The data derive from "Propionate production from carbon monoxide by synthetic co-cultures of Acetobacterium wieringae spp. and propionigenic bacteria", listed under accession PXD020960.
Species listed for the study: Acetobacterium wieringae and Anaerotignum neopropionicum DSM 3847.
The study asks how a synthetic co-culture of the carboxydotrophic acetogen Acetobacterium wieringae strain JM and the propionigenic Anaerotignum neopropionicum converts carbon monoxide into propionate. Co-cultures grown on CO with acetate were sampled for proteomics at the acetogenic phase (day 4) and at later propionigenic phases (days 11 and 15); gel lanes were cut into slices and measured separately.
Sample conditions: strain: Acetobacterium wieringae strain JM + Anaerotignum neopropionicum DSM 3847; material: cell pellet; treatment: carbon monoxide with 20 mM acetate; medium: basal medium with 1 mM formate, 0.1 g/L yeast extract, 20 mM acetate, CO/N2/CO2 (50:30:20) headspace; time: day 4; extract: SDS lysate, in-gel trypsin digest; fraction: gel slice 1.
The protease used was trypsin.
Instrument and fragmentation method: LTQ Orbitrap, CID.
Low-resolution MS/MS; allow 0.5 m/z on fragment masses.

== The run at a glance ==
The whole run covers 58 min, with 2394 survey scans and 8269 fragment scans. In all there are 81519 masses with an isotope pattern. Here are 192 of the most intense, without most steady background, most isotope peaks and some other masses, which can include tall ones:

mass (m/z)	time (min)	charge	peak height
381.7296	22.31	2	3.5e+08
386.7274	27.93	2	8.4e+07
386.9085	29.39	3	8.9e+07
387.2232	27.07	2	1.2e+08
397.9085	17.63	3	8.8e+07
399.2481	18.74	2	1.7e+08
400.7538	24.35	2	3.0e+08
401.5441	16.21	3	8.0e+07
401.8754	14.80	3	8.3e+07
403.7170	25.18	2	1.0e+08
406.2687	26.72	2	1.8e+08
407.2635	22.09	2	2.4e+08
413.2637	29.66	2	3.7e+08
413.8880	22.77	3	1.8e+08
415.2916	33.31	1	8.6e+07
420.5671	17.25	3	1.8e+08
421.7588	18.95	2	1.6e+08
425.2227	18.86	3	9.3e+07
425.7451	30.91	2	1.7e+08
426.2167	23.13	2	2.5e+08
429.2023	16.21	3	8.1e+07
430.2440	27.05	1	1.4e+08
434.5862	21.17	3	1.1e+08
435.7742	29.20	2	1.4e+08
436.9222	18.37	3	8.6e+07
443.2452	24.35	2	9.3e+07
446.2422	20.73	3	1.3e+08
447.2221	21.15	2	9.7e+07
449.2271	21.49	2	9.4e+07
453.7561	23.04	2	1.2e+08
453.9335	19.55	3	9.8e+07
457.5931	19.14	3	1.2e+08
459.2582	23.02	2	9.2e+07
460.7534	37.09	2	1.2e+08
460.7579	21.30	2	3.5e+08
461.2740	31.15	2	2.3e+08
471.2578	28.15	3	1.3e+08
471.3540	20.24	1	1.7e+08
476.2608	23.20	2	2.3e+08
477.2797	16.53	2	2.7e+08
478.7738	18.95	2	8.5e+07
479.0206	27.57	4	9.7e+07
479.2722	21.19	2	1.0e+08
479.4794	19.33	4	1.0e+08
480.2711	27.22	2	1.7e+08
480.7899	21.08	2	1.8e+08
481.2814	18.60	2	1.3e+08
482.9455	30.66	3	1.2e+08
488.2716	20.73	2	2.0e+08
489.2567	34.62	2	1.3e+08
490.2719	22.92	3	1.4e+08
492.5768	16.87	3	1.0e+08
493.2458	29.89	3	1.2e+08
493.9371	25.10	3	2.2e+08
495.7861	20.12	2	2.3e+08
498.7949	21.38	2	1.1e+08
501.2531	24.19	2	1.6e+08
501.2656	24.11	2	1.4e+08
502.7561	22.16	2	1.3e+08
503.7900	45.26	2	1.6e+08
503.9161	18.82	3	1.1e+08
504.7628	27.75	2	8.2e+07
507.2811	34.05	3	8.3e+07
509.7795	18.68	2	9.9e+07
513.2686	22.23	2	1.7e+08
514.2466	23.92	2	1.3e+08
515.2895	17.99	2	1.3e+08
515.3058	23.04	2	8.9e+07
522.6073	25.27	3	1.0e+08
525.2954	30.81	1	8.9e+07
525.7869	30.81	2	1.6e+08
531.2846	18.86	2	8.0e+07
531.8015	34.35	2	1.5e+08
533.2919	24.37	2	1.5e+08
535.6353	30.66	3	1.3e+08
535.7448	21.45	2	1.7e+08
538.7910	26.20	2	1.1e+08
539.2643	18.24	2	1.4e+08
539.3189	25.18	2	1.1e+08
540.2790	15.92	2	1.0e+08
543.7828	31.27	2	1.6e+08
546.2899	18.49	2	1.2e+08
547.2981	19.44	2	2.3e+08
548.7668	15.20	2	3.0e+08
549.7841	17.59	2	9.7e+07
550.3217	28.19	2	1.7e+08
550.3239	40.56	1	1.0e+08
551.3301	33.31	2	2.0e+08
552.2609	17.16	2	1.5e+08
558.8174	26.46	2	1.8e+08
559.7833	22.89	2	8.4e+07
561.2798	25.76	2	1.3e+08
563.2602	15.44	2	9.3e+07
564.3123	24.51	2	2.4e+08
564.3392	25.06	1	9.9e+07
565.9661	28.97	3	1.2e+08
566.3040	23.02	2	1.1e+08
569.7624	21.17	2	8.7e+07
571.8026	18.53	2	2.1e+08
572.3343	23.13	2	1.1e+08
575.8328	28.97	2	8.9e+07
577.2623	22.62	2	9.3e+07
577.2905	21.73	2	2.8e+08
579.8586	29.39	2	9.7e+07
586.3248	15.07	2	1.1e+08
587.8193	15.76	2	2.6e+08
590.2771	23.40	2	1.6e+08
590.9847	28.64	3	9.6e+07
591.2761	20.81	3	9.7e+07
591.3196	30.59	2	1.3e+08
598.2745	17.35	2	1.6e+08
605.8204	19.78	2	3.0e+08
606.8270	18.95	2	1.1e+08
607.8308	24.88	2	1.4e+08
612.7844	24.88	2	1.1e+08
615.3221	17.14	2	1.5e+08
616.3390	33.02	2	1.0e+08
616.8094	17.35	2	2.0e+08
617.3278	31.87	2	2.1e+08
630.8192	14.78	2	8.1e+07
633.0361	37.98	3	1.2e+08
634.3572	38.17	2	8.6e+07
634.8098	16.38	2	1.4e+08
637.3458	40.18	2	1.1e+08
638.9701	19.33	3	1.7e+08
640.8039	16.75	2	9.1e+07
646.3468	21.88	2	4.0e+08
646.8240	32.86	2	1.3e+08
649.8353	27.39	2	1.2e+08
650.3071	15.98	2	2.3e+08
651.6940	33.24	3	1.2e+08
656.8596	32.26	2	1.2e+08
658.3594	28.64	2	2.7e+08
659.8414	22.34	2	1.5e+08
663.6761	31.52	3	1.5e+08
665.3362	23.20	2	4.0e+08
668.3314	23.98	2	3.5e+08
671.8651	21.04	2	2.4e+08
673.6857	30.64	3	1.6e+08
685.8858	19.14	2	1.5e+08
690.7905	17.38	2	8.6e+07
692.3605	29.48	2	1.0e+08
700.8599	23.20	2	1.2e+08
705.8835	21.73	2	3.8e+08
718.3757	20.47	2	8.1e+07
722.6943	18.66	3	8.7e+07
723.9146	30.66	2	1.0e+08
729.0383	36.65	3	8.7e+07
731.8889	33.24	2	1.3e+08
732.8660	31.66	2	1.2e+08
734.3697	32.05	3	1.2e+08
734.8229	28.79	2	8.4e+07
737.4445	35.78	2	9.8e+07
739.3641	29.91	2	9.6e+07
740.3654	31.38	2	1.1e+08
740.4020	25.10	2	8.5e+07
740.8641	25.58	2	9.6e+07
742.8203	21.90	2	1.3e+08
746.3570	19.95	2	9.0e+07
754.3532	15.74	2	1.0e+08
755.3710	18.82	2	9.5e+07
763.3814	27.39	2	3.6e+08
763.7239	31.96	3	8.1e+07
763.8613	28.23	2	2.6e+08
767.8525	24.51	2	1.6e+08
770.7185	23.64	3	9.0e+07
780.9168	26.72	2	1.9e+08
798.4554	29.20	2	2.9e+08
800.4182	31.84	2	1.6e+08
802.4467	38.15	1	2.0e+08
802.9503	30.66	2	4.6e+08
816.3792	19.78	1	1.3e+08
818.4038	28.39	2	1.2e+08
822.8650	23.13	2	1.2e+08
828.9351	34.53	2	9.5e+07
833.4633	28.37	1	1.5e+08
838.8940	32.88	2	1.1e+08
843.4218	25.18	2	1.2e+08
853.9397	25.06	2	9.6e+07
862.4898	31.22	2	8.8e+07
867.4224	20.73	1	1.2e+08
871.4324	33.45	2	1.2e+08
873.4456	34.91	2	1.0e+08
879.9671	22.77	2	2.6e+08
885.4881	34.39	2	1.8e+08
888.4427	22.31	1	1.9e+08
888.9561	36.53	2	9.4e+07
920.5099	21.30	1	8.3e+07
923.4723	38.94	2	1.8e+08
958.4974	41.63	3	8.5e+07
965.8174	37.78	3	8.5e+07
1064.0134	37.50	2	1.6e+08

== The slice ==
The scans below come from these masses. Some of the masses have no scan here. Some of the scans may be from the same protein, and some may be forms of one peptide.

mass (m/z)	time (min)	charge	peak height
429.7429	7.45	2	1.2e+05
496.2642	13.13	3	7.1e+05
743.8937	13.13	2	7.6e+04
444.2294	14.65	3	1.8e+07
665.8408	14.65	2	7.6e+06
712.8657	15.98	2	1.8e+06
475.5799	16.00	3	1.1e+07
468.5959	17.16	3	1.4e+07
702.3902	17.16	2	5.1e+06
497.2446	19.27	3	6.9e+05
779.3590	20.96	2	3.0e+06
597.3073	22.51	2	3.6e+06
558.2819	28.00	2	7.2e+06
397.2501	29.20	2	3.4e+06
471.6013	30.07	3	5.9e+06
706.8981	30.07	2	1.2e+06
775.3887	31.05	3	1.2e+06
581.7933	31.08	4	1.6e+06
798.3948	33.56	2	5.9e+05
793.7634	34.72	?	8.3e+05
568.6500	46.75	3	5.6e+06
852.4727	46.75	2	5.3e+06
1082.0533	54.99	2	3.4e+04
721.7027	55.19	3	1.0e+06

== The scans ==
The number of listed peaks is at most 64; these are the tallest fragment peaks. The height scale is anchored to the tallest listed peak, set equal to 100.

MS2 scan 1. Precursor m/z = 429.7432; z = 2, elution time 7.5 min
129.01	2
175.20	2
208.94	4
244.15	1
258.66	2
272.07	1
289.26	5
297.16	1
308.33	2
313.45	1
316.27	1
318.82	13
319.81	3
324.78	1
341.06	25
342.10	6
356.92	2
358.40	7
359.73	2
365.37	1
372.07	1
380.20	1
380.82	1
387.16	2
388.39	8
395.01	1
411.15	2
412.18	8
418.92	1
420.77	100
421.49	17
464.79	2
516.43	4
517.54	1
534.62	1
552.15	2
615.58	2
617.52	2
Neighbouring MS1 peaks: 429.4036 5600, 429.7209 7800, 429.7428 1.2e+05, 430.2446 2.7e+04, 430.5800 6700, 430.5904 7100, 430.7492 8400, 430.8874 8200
Peptide: ENVKVNR
Assignment confidence: 95%
Protein: Protein translocase subunit SecA (secA, A0A5D0WNY4)
Peak identities:
p-H2O^2: 420.77
y3: 388.39
y2: 289.26
y4: 516.43
y4 iso1: 517.54

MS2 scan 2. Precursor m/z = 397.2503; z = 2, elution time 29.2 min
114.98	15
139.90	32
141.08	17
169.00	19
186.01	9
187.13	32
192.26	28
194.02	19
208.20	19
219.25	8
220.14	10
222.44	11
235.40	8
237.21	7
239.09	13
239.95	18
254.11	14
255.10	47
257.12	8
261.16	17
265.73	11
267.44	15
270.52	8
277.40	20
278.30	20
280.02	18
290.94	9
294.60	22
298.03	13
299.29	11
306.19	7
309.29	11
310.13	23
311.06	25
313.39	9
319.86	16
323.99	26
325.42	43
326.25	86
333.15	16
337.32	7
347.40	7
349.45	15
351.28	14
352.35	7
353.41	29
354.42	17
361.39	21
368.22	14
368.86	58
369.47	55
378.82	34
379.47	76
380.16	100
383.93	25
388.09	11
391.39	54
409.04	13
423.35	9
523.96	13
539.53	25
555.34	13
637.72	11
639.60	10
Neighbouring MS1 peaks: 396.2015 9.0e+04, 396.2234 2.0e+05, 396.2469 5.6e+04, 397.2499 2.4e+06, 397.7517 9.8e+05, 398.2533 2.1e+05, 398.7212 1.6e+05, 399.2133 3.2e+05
Peptide: VGLVVHGL
Assignment confidence: 55%
Protein: Protein translocase subunit SecA (secA, A0A5D0WNY4), if the peptide is right
Peak identities:
y3: 326.25
b4: 369.47
b4-H2O: 351.28

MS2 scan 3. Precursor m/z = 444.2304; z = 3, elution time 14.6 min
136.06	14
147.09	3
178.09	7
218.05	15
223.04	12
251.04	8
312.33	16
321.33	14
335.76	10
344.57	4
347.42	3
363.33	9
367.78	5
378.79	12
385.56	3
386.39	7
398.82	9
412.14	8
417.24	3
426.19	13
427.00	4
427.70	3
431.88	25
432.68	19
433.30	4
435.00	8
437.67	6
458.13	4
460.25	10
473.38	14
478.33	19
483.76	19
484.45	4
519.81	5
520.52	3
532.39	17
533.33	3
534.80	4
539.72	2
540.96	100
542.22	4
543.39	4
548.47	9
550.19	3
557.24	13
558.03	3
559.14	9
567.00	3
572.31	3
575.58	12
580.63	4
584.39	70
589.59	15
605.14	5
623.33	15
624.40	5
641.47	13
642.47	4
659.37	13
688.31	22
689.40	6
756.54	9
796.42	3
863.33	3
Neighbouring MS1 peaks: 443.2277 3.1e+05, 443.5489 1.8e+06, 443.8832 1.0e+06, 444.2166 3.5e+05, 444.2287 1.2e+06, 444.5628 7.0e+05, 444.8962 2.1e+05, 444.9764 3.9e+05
Peptide: YSNGLHQAIEAK
Assignment confidence: 99%
Protein: Protein translocase subunit SecA (secA, A0A5D0WNY4)
Peak identities:
y10^2: 540.96
y11^2: 584.39
y9^2 or b9-H2O^2: 483.76
y2: 218.05
y6-H2O^2: 321.33
immonium Y: 136.06
b10^2: 557.24
y6: 659.37
a2: 223.04
y4: 460.25
b10-H2O^2: 548.47
y7^2: 398.82
b2: 251.04
y7: 796.42
y1: 147.09

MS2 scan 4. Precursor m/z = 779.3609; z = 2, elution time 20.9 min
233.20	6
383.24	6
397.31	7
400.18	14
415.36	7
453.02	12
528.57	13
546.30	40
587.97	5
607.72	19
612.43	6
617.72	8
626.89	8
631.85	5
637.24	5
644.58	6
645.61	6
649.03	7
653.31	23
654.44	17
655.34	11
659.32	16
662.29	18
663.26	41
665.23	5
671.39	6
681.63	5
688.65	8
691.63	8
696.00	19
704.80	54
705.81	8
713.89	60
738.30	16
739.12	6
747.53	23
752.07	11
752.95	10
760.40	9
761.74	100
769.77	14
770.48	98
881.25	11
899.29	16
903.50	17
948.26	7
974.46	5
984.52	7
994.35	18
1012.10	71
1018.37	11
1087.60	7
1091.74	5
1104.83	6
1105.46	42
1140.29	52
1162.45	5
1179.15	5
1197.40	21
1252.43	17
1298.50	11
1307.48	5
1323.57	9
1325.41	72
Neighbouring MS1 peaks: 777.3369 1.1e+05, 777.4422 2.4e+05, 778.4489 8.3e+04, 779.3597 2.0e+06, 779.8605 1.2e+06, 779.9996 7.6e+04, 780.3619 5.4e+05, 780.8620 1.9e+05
Peptide: YAAM[Oxidation]SDDELKGQTL
Assignment confidence: 99%
Protein: Protein translocase subunit SecA (secA, A0A5D0WNY4)
Peak identities:
p-H2O^2: 770.48
b12: 1325.41
b9: 1012.10
b13^2: 713.89
b10: 1140.29
y10: 1105.46
b12^2: 663.26
y5: 546.30
y12-H2O^2: 653.31
b11: 1197.40
b9-H2O: 994.35
y12^2: 662.29
y11: 1252.43
y8: 903.50
b8: 899.29
y6: 659.32
y4-H2O: 400.18
b4: 453.02
b7-H2O: 752.07
b8-H2O: 881.25
y9: 1018.37
y12: 1323.57
y11-H2O^2: 617.72
y11^2: 626.89
y10-H2O: 1087.60
y2: 233.20
b12-H2O: 1307.48
b6-H2O: 637.24

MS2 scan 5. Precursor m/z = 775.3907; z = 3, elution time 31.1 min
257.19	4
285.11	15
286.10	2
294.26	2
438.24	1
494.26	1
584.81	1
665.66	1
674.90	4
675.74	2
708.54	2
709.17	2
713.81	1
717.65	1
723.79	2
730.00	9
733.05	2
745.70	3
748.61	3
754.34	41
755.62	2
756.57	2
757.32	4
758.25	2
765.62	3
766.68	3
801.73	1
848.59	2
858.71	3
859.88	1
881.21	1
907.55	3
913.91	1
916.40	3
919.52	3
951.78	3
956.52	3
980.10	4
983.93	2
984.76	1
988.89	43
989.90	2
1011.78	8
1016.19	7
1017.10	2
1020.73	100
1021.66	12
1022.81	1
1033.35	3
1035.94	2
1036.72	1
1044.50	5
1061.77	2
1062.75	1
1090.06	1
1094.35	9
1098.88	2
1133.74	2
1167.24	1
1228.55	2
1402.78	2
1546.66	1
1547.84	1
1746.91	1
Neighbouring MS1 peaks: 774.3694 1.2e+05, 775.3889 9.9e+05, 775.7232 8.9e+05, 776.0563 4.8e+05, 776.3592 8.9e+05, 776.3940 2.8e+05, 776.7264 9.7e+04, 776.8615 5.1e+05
Peptide: HFPVQLLGGM[Oxidation]ALHEGNIAEM[Oxidation]K
Assignment confidence: 99%
Protein: Protein translocase subunit SecA (secA, A0A5D0WNY4)
Peak identities:
y19^2: 1020.73
b2: 285.11
y20^2: 1094.35
y20^3: 730.00
b19^2: 1016.19
y9: 1044.50
a2: 257.19
b18^2: 951.78
b17^2: 916.40
y14^2: 745.70
y16^2: 858.71

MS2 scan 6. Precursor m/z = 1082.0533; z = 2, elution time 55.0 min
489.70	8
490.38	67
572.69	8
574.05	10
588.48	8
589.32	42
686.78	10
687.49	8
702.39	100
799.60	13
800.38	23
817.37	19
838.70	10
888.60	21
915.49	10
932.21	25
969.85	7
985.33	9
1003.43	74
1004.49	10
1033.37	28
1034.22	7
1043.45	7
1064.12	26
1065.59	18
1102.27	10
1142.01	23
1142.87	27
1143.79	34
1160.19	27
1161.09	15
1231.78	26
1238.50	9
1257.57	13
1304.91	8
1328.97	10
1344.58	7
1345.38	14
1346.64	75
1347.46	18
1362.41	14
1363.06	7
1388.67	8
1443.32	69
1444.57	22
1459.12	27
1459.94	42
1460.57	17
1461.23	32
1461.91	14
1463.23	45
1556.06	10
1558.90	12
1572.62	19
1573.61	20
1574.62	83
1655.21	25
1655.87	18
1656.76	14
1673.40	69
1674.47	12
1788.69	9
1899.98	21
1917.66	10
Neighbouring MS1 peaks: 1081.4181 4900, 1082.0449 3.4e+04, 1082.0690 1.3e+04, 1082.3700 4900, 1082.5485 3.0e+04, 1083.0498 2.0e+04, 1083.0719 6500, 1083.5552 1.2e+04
Peptide: ELNYAIIDEVDSVLVDEAR
Assignment confidence: 90%
Protein: Protein translocase subunit SecA (secA, A0A5D0WNY4)
Peak identities:
y6: 702.39
b14: 1574.62
y12: 1346.64
y9: 1003.43
y4: 490.38
y5: 589.32
y13: 1459.94
y11: 1231.78
b7-NH3: 800.38
b17-H2O: 1899.98
y8: 888.60
y14 iso1: 1573.61
b7: 817.37
y14: 1572.62
b15-H2O: 1655.87
y12 iso1: 1347.46
b13: 1461.91
b15-H2O iso1: 1656.76
b12: 1362.41
b11-H2O: 1257.57
b7-H2O: 799.60
y9 iso1: 1004.49
b5-NH3: 574.05
b8-NH3: 915.49
b16: 1788.69
b6-NH3: 687.49
b12-H2O: 1344.58
b9-H2O: 1043.45

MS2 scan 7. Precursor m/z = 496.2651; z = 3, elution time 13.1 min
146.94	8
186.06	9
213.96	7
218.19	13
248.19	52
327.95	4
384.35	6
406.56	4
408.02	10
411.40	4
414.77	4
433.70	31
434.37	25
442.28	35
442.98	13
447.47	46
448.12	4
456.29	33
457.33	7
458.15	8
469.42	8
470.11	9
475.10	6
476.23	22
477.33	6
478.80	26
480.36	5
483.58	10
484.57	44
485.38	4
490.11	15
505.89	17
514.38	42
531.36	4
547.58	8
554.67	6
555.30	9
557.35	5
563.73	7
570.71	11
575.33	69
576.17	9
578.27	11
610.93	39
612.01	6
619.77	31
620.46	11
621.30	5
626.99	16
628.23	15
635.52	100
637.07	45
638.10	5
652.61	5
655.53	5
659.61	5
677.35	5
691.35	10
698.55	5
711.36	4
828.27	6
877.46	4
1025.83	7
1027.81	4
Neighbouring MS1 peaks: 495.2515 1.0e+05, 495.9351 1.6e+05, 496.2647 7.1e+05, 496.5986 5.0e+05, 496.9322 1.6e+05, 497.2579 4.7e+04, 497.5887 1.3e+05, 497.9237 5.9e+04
Against scan 3, the neutral mass is about 156.10 Da heavier. Recurring here: scan 3's y1 and y2. Shifted by that mass, divided by the ion's charge: scan 3's b10^2 to 635.52 (b11^2 here).
Peptide: RYSNGLHQAIEAK
Assignment confidence: 90%
Protein: Protein translocase subunit SecA (secA, A0A5D0WNY4)
Peak identities:
b11^2: 635.52
b9^2: 514.38
b8^2: 478.80
y2: 218.19
b10^2: 570.71
b5: 578.27
y9^2: 483.58
b6: 691.35
b8-H2O^2 or b8-NH3^2: 470.11
y1: 146.94
b7: 828.27
b7^2: 414.77
y5: 531.36

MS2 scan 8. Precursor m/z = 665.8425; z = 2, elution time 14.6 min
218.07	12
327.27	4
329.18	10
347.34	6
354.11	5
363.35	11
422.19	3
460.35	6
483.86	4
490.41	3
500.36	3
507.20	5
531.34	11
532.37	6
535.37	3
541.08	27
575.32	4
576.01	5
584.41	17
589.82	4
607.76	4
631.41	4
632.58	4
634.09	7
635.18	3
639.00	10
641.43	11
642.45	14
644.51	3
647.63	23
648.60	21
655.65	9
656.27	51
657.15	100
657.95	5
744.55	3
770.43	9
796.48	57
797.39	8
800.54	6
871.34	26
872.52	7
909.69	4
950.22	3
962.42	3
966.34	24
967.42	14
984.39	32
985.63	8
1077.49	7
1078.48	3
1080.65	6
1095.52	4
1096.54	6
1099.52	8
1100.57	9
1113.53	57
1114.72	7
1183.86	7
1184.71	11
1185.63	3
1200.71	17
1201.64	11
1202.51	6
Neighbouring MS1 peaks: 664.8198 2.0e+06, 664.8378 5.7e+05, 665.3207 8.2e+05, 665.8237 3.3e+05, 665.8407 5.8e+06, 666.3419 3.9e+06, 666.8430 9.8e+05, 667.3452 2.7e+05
Same neutral mass as scan 3, in a different charge state and at about the same time. Recurring here: scan 3's y2, y4, y7, y10^2 and y11^2.
Peptide: YSNGLHQAIEAK
Assignment confidence: 99%
Protein: Protein translocase subunit SecA (secA, A0A5D0WNY4)
Peak identities:
p-H2O^2: 657.15
b10: 1113.53
y7: 796.48
b9: 984.39
y10^2: 541.08
b8: 871.34
y9 or b9-H2O: 966.34
y11^2: 584.41
y6-NH3: 642.45
y2: 218.07
b11: 1184.71
y6-H2O: 641.43
y5: 531.34
y3-H2O: 329.18
y7 iso1: 797.39
b8 iso1: 872.52
b10 iso1: 1114.72
y10: 1080.65
b10-NH3: 1096.54
y4: 460.35
a5: 507.20
b10-H2O: 1095.52
b5: 535.37
b4: 422.19
b11 iso1: 1185.63

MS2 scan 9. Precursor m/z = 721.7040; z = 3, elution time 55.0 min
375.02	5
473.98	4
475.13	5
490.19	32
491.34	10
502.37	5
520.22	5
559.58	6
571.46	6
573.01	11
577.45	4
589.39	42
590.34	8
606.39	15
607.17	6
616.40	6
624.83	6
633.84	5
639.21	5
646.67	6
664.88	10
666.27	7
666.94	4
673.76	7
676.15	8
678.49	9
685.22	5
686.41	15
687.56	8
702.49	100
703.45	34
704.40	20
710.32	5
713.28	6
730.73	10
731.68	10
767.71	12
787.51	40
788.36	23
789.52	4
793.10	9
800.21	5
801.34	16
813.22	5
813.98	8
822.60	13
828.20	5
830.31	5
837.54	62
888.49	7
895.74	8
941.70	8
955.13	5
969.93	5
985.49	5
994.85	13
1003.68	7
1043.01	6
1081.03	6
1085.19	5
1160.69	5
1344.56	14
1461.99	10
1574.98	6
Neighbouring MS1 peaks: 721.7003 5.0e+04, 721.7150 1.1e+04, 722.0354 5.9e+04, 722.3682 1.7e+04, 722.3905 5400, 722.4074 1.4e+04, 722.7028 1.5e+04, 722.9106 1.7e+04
The same neutral mass as scan 6, at another charge and at about the same time. Shared peaks include that scan's b13, b14, y4, y5, y6, y8 and y9.
Peptide: ELNYAIIDEVDSVLVDEAR
Assignment confidence: 99%
Protein: Protein translocase subunit SecA (secA, A0A5D0WNY4)
Peak identities:
y6: 702.49
b15^2: 837.54
y5: 589.39
y6 iso1: 703.45
y4: 490.19
y7: 801.34
b6-H2O: 686.41
b12-H2O: 1344.56
y15^2: 822.60
b18^2: 994.85
y4 iso1: 491.34
y12-H2O^2: 664.88
b13^2: 731.68
y13^2: 730.73
b13: 1461.99
y5 iso1: 590.34
b6-H2O iso1: 687.56
y9: 1003.68
y8: 888.49
y11^2: 616.40
b14: 1574.98
y5-H2O: 571.46
b10: 1160.69
b4: 520.22

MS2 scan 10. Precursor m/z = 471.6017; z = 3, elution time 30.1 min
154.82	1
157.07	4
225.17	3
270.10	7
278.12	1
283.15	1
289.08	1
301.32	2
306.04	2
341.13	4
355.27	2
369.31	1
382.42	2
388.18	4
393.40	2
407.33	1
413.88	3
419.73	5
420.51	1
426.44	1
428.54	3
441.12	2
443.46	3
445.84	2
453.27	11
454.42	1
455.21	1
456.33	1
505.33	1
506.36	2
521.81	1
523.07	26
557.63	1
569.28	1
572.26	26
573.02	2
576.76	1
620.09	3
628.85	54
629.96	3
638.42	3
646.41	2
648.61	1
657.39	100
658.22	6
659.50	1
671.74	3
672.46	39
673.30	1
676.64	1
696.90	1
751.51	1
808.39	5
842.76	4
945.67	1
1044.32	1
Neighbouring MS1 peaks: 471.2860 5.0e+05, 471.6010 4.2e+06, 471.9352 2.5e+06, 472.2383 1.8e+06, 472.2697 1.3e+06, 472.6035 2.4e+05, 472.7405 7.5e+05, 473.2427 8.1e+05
Peptide: VGLVVHGLSFQEK
Assignment confidence: 99%
Protein: Protein translocase subunit SecA (secA, A0A5D0WNY4)
Peak identities:
y12^2: 657.39
y11^2: 628.85
y9^2: 523.07
y10^2: 572.26
b3: 270.10
y11^3: 419.73
y7: 808.39
b8^2: 388.18
b2: 157.07
y5: 638.42

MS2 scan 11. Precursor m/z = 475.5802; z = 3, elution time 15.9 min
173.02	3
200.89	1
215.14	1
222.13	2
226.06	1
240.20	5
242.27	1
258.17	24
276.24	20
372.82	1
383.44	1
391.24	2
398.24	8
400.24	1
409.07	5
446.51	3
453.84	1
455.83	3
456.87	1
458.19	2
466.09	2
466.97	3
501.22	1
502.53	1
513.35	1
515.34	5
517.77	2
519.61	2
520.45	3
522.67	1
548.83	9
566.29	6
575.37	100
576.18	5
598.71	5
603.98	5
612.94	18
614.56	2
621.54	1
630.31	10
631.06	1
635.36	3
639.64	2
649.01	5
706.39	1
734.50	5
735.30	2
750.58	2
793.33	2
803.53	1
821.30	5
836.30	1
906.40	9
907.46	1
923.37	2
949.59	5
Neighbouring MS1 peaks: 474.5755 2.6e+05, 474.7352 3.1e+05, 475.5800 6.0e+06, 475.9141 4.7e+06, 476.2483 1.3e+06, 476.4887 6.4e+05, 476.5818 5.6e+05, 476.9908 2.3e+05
Peptide: SLKADDYIKDEK
Assignment confidence: 99%
Protein: Protein translocase subunit SecA (secA, A0A5D0WNY4)
Peak identities:
b10^2: 575.37
b5^2 or y2-H2O: 258.17
y2: 276.24
y10^2: 612.94
b6: 630.31
y9^2: 548.83
b8: 906.40
y6^2: 398.24
b10-H2O^2: 566.29
y10-H2O^2: 603.98
y10^3: 409.07
b5: 515.34
a2: 173.02
y7^2: 455.83
b7: 793.33
b8 iso1: 907.46

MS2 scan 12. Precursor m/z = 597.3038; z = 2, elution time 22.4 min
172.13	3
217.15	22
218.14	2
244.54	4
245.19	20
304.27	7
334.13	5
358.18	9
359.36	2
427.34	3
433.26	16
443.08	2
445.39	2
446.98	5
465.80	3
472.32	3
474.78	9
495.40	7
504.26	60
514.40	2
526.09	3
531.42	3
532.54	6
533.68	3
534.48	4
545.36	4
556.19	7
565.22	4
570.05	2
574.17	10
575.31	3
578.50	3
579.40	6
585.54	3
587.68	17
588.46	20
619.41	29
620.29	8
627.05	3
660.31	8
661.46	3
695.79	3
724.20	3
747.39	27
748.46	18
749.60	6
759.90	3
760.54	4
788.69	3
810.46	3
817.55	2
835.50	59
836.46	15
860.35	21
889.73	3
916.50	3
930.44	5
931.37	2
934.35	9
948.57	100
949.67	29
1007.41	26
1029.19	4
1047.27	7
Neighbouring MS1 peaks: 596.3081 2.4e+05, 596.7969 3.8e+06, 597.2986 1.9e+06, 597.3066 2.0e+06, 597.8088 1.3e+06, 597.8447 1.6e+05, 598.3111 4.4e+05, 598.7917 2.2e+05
Peptide: SVM[Oxidation]LSDEGVIK
Assignment confidence: 90%
Not ruled out: MILSESVEER at M+1 (prob. 5%)
Protein: Protein translocase subunit SecA (secA, A0A5D0WNY4)
Peak identities (best match):
y9^2: 504.26
b8: 835.50
y7: 747.39
y9: 1007.41
y8: 860.35
p-H2O^2: 588.46
b8 iso1: 836.46
b9: 934.35
y6: 660.31
b3: 334.13
y5: 545.36
y6 iso1: 661.46
b9-H2O: 916.50

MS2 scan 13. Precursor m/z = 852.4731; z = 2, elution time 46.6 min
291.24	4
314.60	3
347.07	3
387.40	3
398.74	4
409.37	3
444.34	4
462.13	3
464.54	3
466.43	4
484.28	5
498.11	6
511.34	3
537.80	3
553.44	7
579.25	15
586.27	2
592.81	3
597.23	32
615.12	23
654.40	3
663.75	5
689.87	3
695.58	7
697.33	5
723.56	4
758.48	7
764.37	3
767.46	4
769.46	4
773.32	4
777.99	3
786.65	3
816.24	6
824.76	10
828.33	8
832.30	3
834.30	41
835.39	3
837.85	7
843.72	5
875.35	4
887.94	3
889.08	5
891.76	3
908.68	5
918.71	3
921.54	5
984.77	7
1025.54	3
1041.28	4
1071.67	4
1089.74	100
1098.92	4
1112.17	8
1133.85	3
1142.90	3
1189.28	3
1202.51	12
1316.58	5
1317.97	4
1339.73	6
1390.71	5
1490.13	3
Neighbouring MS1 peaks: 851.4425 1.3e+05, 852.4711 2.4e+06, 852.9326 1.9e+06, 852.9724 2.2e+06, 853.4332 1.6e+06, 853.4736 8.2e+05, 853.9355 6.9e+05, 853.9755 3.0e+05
Peptide: TLVSTLPAYLNALDGR
Assignment confidence: 90%
Protein: Protein translocase subunit SecA (secA, A0A5D0WNY4)
Peak identities:
y10: 1089.74
b6-H2O: 597.23
b6: 615.12
y11: 1202.51
y7: 758.48
b13-H2O: 1339.73
b5-H2O: 484.28
y13: 1390.71
y8: 921.54
y10-H2O: 1071.67
y3: 347.07

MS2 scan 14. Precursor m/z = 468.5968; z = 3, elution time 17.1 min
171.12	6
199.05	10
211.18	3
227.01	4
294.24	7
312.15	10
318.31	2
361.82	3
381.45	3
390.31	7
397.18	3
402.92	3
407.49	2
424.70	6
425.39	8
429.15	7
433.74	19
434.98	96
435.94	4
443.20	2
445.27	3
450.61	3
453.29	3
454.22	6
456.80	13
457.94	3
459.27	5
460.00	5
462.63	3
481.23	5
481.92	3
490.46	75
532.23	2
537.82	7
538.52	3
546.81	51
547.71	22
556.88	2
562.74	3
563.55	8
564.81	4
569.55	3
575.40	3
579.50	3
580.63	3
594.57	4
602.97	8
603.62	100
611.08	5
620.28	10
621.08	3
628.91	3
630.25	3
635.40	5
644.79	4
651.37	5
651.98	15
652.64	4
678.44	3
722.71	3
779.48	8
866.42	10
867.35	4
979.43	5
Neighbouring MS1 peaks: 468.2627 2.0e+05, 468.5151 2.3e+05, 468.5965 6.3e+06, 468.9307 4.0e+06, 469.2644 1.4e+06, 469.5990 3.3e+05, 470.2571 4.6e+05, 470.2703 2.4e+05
Peptide: TPLIISGSGDKSTK
Assignment confidence: 99%
Protein: Protein translocase subunit SecA (secA, A0A5D0WNY4)
Peak identities:
y12^2: 603.62
y13^3: 434.98
y10^2: 490.46
y11^2: 546.81
y9^2: 433.74
y13^2: 651.98
b13-H2O^2: 620.28
b3: 312.15
b2: 199.05
y9: 866.42
y8: 779.48
y8^2: 390.31
a2: 171.12
y10: 979.43
y6: 635.40
y9 iso1: 867.35
y7^2: 361.82
y4-H2O: 445.27

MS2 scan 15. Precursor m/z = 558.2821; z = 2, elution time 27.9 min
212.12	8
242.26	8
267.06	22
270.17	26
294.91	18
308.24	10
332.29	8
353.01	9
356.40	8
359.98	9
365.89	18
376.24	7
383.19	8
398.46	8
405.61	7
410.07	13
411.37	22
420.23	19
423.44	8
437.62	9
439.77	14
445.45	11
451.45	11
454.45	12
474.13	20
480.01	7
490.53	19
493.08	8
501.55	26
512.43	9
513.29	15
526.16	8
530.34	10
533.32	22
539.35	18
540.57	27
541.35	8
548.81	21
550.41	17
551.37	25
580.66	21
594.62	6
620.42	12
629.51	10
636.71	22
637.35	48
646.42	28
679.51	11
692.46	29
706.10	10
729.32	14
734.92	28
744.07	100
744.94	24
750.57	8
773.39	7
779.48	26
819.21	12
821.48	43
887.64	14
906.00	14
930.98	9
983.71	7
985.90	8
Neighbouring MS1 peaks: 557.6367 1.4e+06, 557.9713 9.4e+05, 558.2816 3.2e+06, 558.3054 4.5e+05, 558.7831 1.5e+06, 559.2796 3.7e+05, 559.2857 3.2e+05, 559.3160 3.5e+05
Peptide: MYALANSFAK
Assignment confidence: 80%
Protein: Protein translocase subunit SecA (secA, A0A5D0WNY4), if the peptide is right
Peak identities:
y6: 637.35
y8: 821.48
y8^2: 411.37
a2: 267.06
b5: 550.41
y7: 750.57
y9^2: 493.08

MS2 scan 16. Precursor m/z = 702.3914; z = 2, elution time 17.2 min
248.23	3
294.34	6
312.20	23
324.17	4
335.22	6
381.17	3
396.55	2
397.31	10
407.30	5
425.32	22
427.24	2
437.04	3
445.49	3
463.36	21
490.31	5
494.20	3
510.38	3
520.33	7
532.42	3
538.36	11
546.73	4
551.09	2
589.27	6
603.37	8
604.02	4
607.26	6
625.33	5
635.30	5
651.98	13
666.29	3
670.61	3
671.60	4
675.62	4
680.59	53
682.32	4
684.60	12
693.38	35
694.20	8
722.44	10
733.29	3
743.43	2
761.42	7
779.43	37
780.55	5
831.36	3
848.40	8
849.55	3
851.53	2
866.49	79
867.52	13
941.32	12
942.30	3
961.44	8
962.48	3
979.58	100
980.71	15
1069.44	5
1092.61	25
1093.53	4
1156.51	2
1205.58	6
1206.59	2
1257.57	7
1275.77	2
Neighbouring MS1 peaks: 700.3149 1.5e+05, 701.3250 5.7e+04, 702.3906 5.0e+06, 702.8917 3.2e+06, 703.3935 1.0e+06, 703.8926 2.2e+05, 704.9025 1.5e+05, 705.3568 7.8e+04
Same neutral mass as scan 14, at another charge and at about the same time. The peaks in common include scan 14's b3, y6, y8, y9, y10, y10^2, y12^2 and y13^2.
Peptide: TPLIISGSGDKSTK
Assignment confidence: 99%
Protein: Protein translocase subunit SecA (secA, A0A5D0WNY4)
Peak identities:
y10: 979.58
y9: 866.49
y8: 779.43
p-H2O^2: 693.38
y11: 1092.61
b3: 312.20
b4: 425.32
y4: 463.36
y10 iso1: 980.71
y13^2: 651.98
y9 iso1: 867.52
b5: 538.36
y7: 722.44
a4: 397.31
y12^2: 603.37
y9-H2O: 848.40
y10-H2O: 961.44
y8-H2O: 761.42
b13: 1257.57
b5-H2O: 520.33
b3-H2O: 294.34
y3: 335.22
b6: 625.33
b4-H2O: 407.30
y10^2: 490.31
y6: 635.30
y8 iso1: 780.55
y11 iso1: 1093.53
b7: 682.32
y9-H2O iso1: 849.55
y2: 248.23
a5: 510.38

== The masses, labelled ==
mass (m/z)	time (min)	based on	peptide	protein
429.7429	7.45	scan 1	ENVKVNR	secA
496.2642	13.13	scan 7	RYSNGLHQAIEAK	secA
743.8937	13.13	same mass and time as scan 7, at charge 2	RYSNGLHQAIEAK	secA
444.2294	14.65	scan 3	YSNGLHQAIEAK	secA
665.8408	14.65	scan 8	YSNGLHQAIEAK	secA
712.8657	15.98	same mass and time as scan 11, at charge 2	SLKADDYIKDEK	secA
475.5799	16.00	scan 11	SLKADDYIKDEK	secA
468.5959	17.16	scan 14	TPLIISGSGDKSTK	secA
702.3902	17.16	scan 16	TPLIISGSGDKSTK	secA
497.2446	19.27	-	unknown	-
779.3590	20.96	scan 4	YAAM[Oxidation]SDDELKGQTL	secA
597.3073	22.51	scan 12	SVM[Oxidation]LSDEGVIK	secA
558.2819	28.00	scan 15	MYALANSFAK (uncertain)	secA, if the peptide is right
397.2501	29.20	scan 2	VGLVVHGL (uncertain)	secA, if the peptide is right
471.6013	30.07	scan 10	VGLVVHGLSFQEK	secA
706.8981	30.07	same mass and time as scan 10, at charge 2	VGLVVHGLSFQEK	secA
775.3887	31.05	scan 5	HFPVQLLGGM[Oxidation]ALHEGNIAEM[Oxidation]K	secA
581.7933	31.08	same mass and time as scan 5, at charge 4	HFPVQLLGGM[Oxidation]ALHEGNIAEM[Oxidation]K	secA
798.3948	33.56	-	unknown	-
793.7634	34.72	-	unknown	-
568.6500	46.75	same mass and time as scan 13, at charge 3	TLVSTLPAYLNALDGR	secA
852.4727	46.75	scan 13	TLVSTLPAYLNALDGR	secA
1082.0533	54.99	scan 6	ELNYAIIDEVDSVLVDEAR	secA
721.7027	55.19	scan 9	ELNYAIIDEVDSVLVDEAR	secA

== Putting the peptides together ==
- Scans 1, 3, 4, 5, 6, 7, 8, 9, 10, 11, 12, 13, 14 and 16: 11 peptides of Protein translocase subunit SecA (secA, A0A5D0WNY4). These scans cover residues 32-45, 80-100, 106-121, 151-163, 199-231, 242-253, 256-266 and 326-345 of its 836 residues. Scans 2 and 15 may belong here too.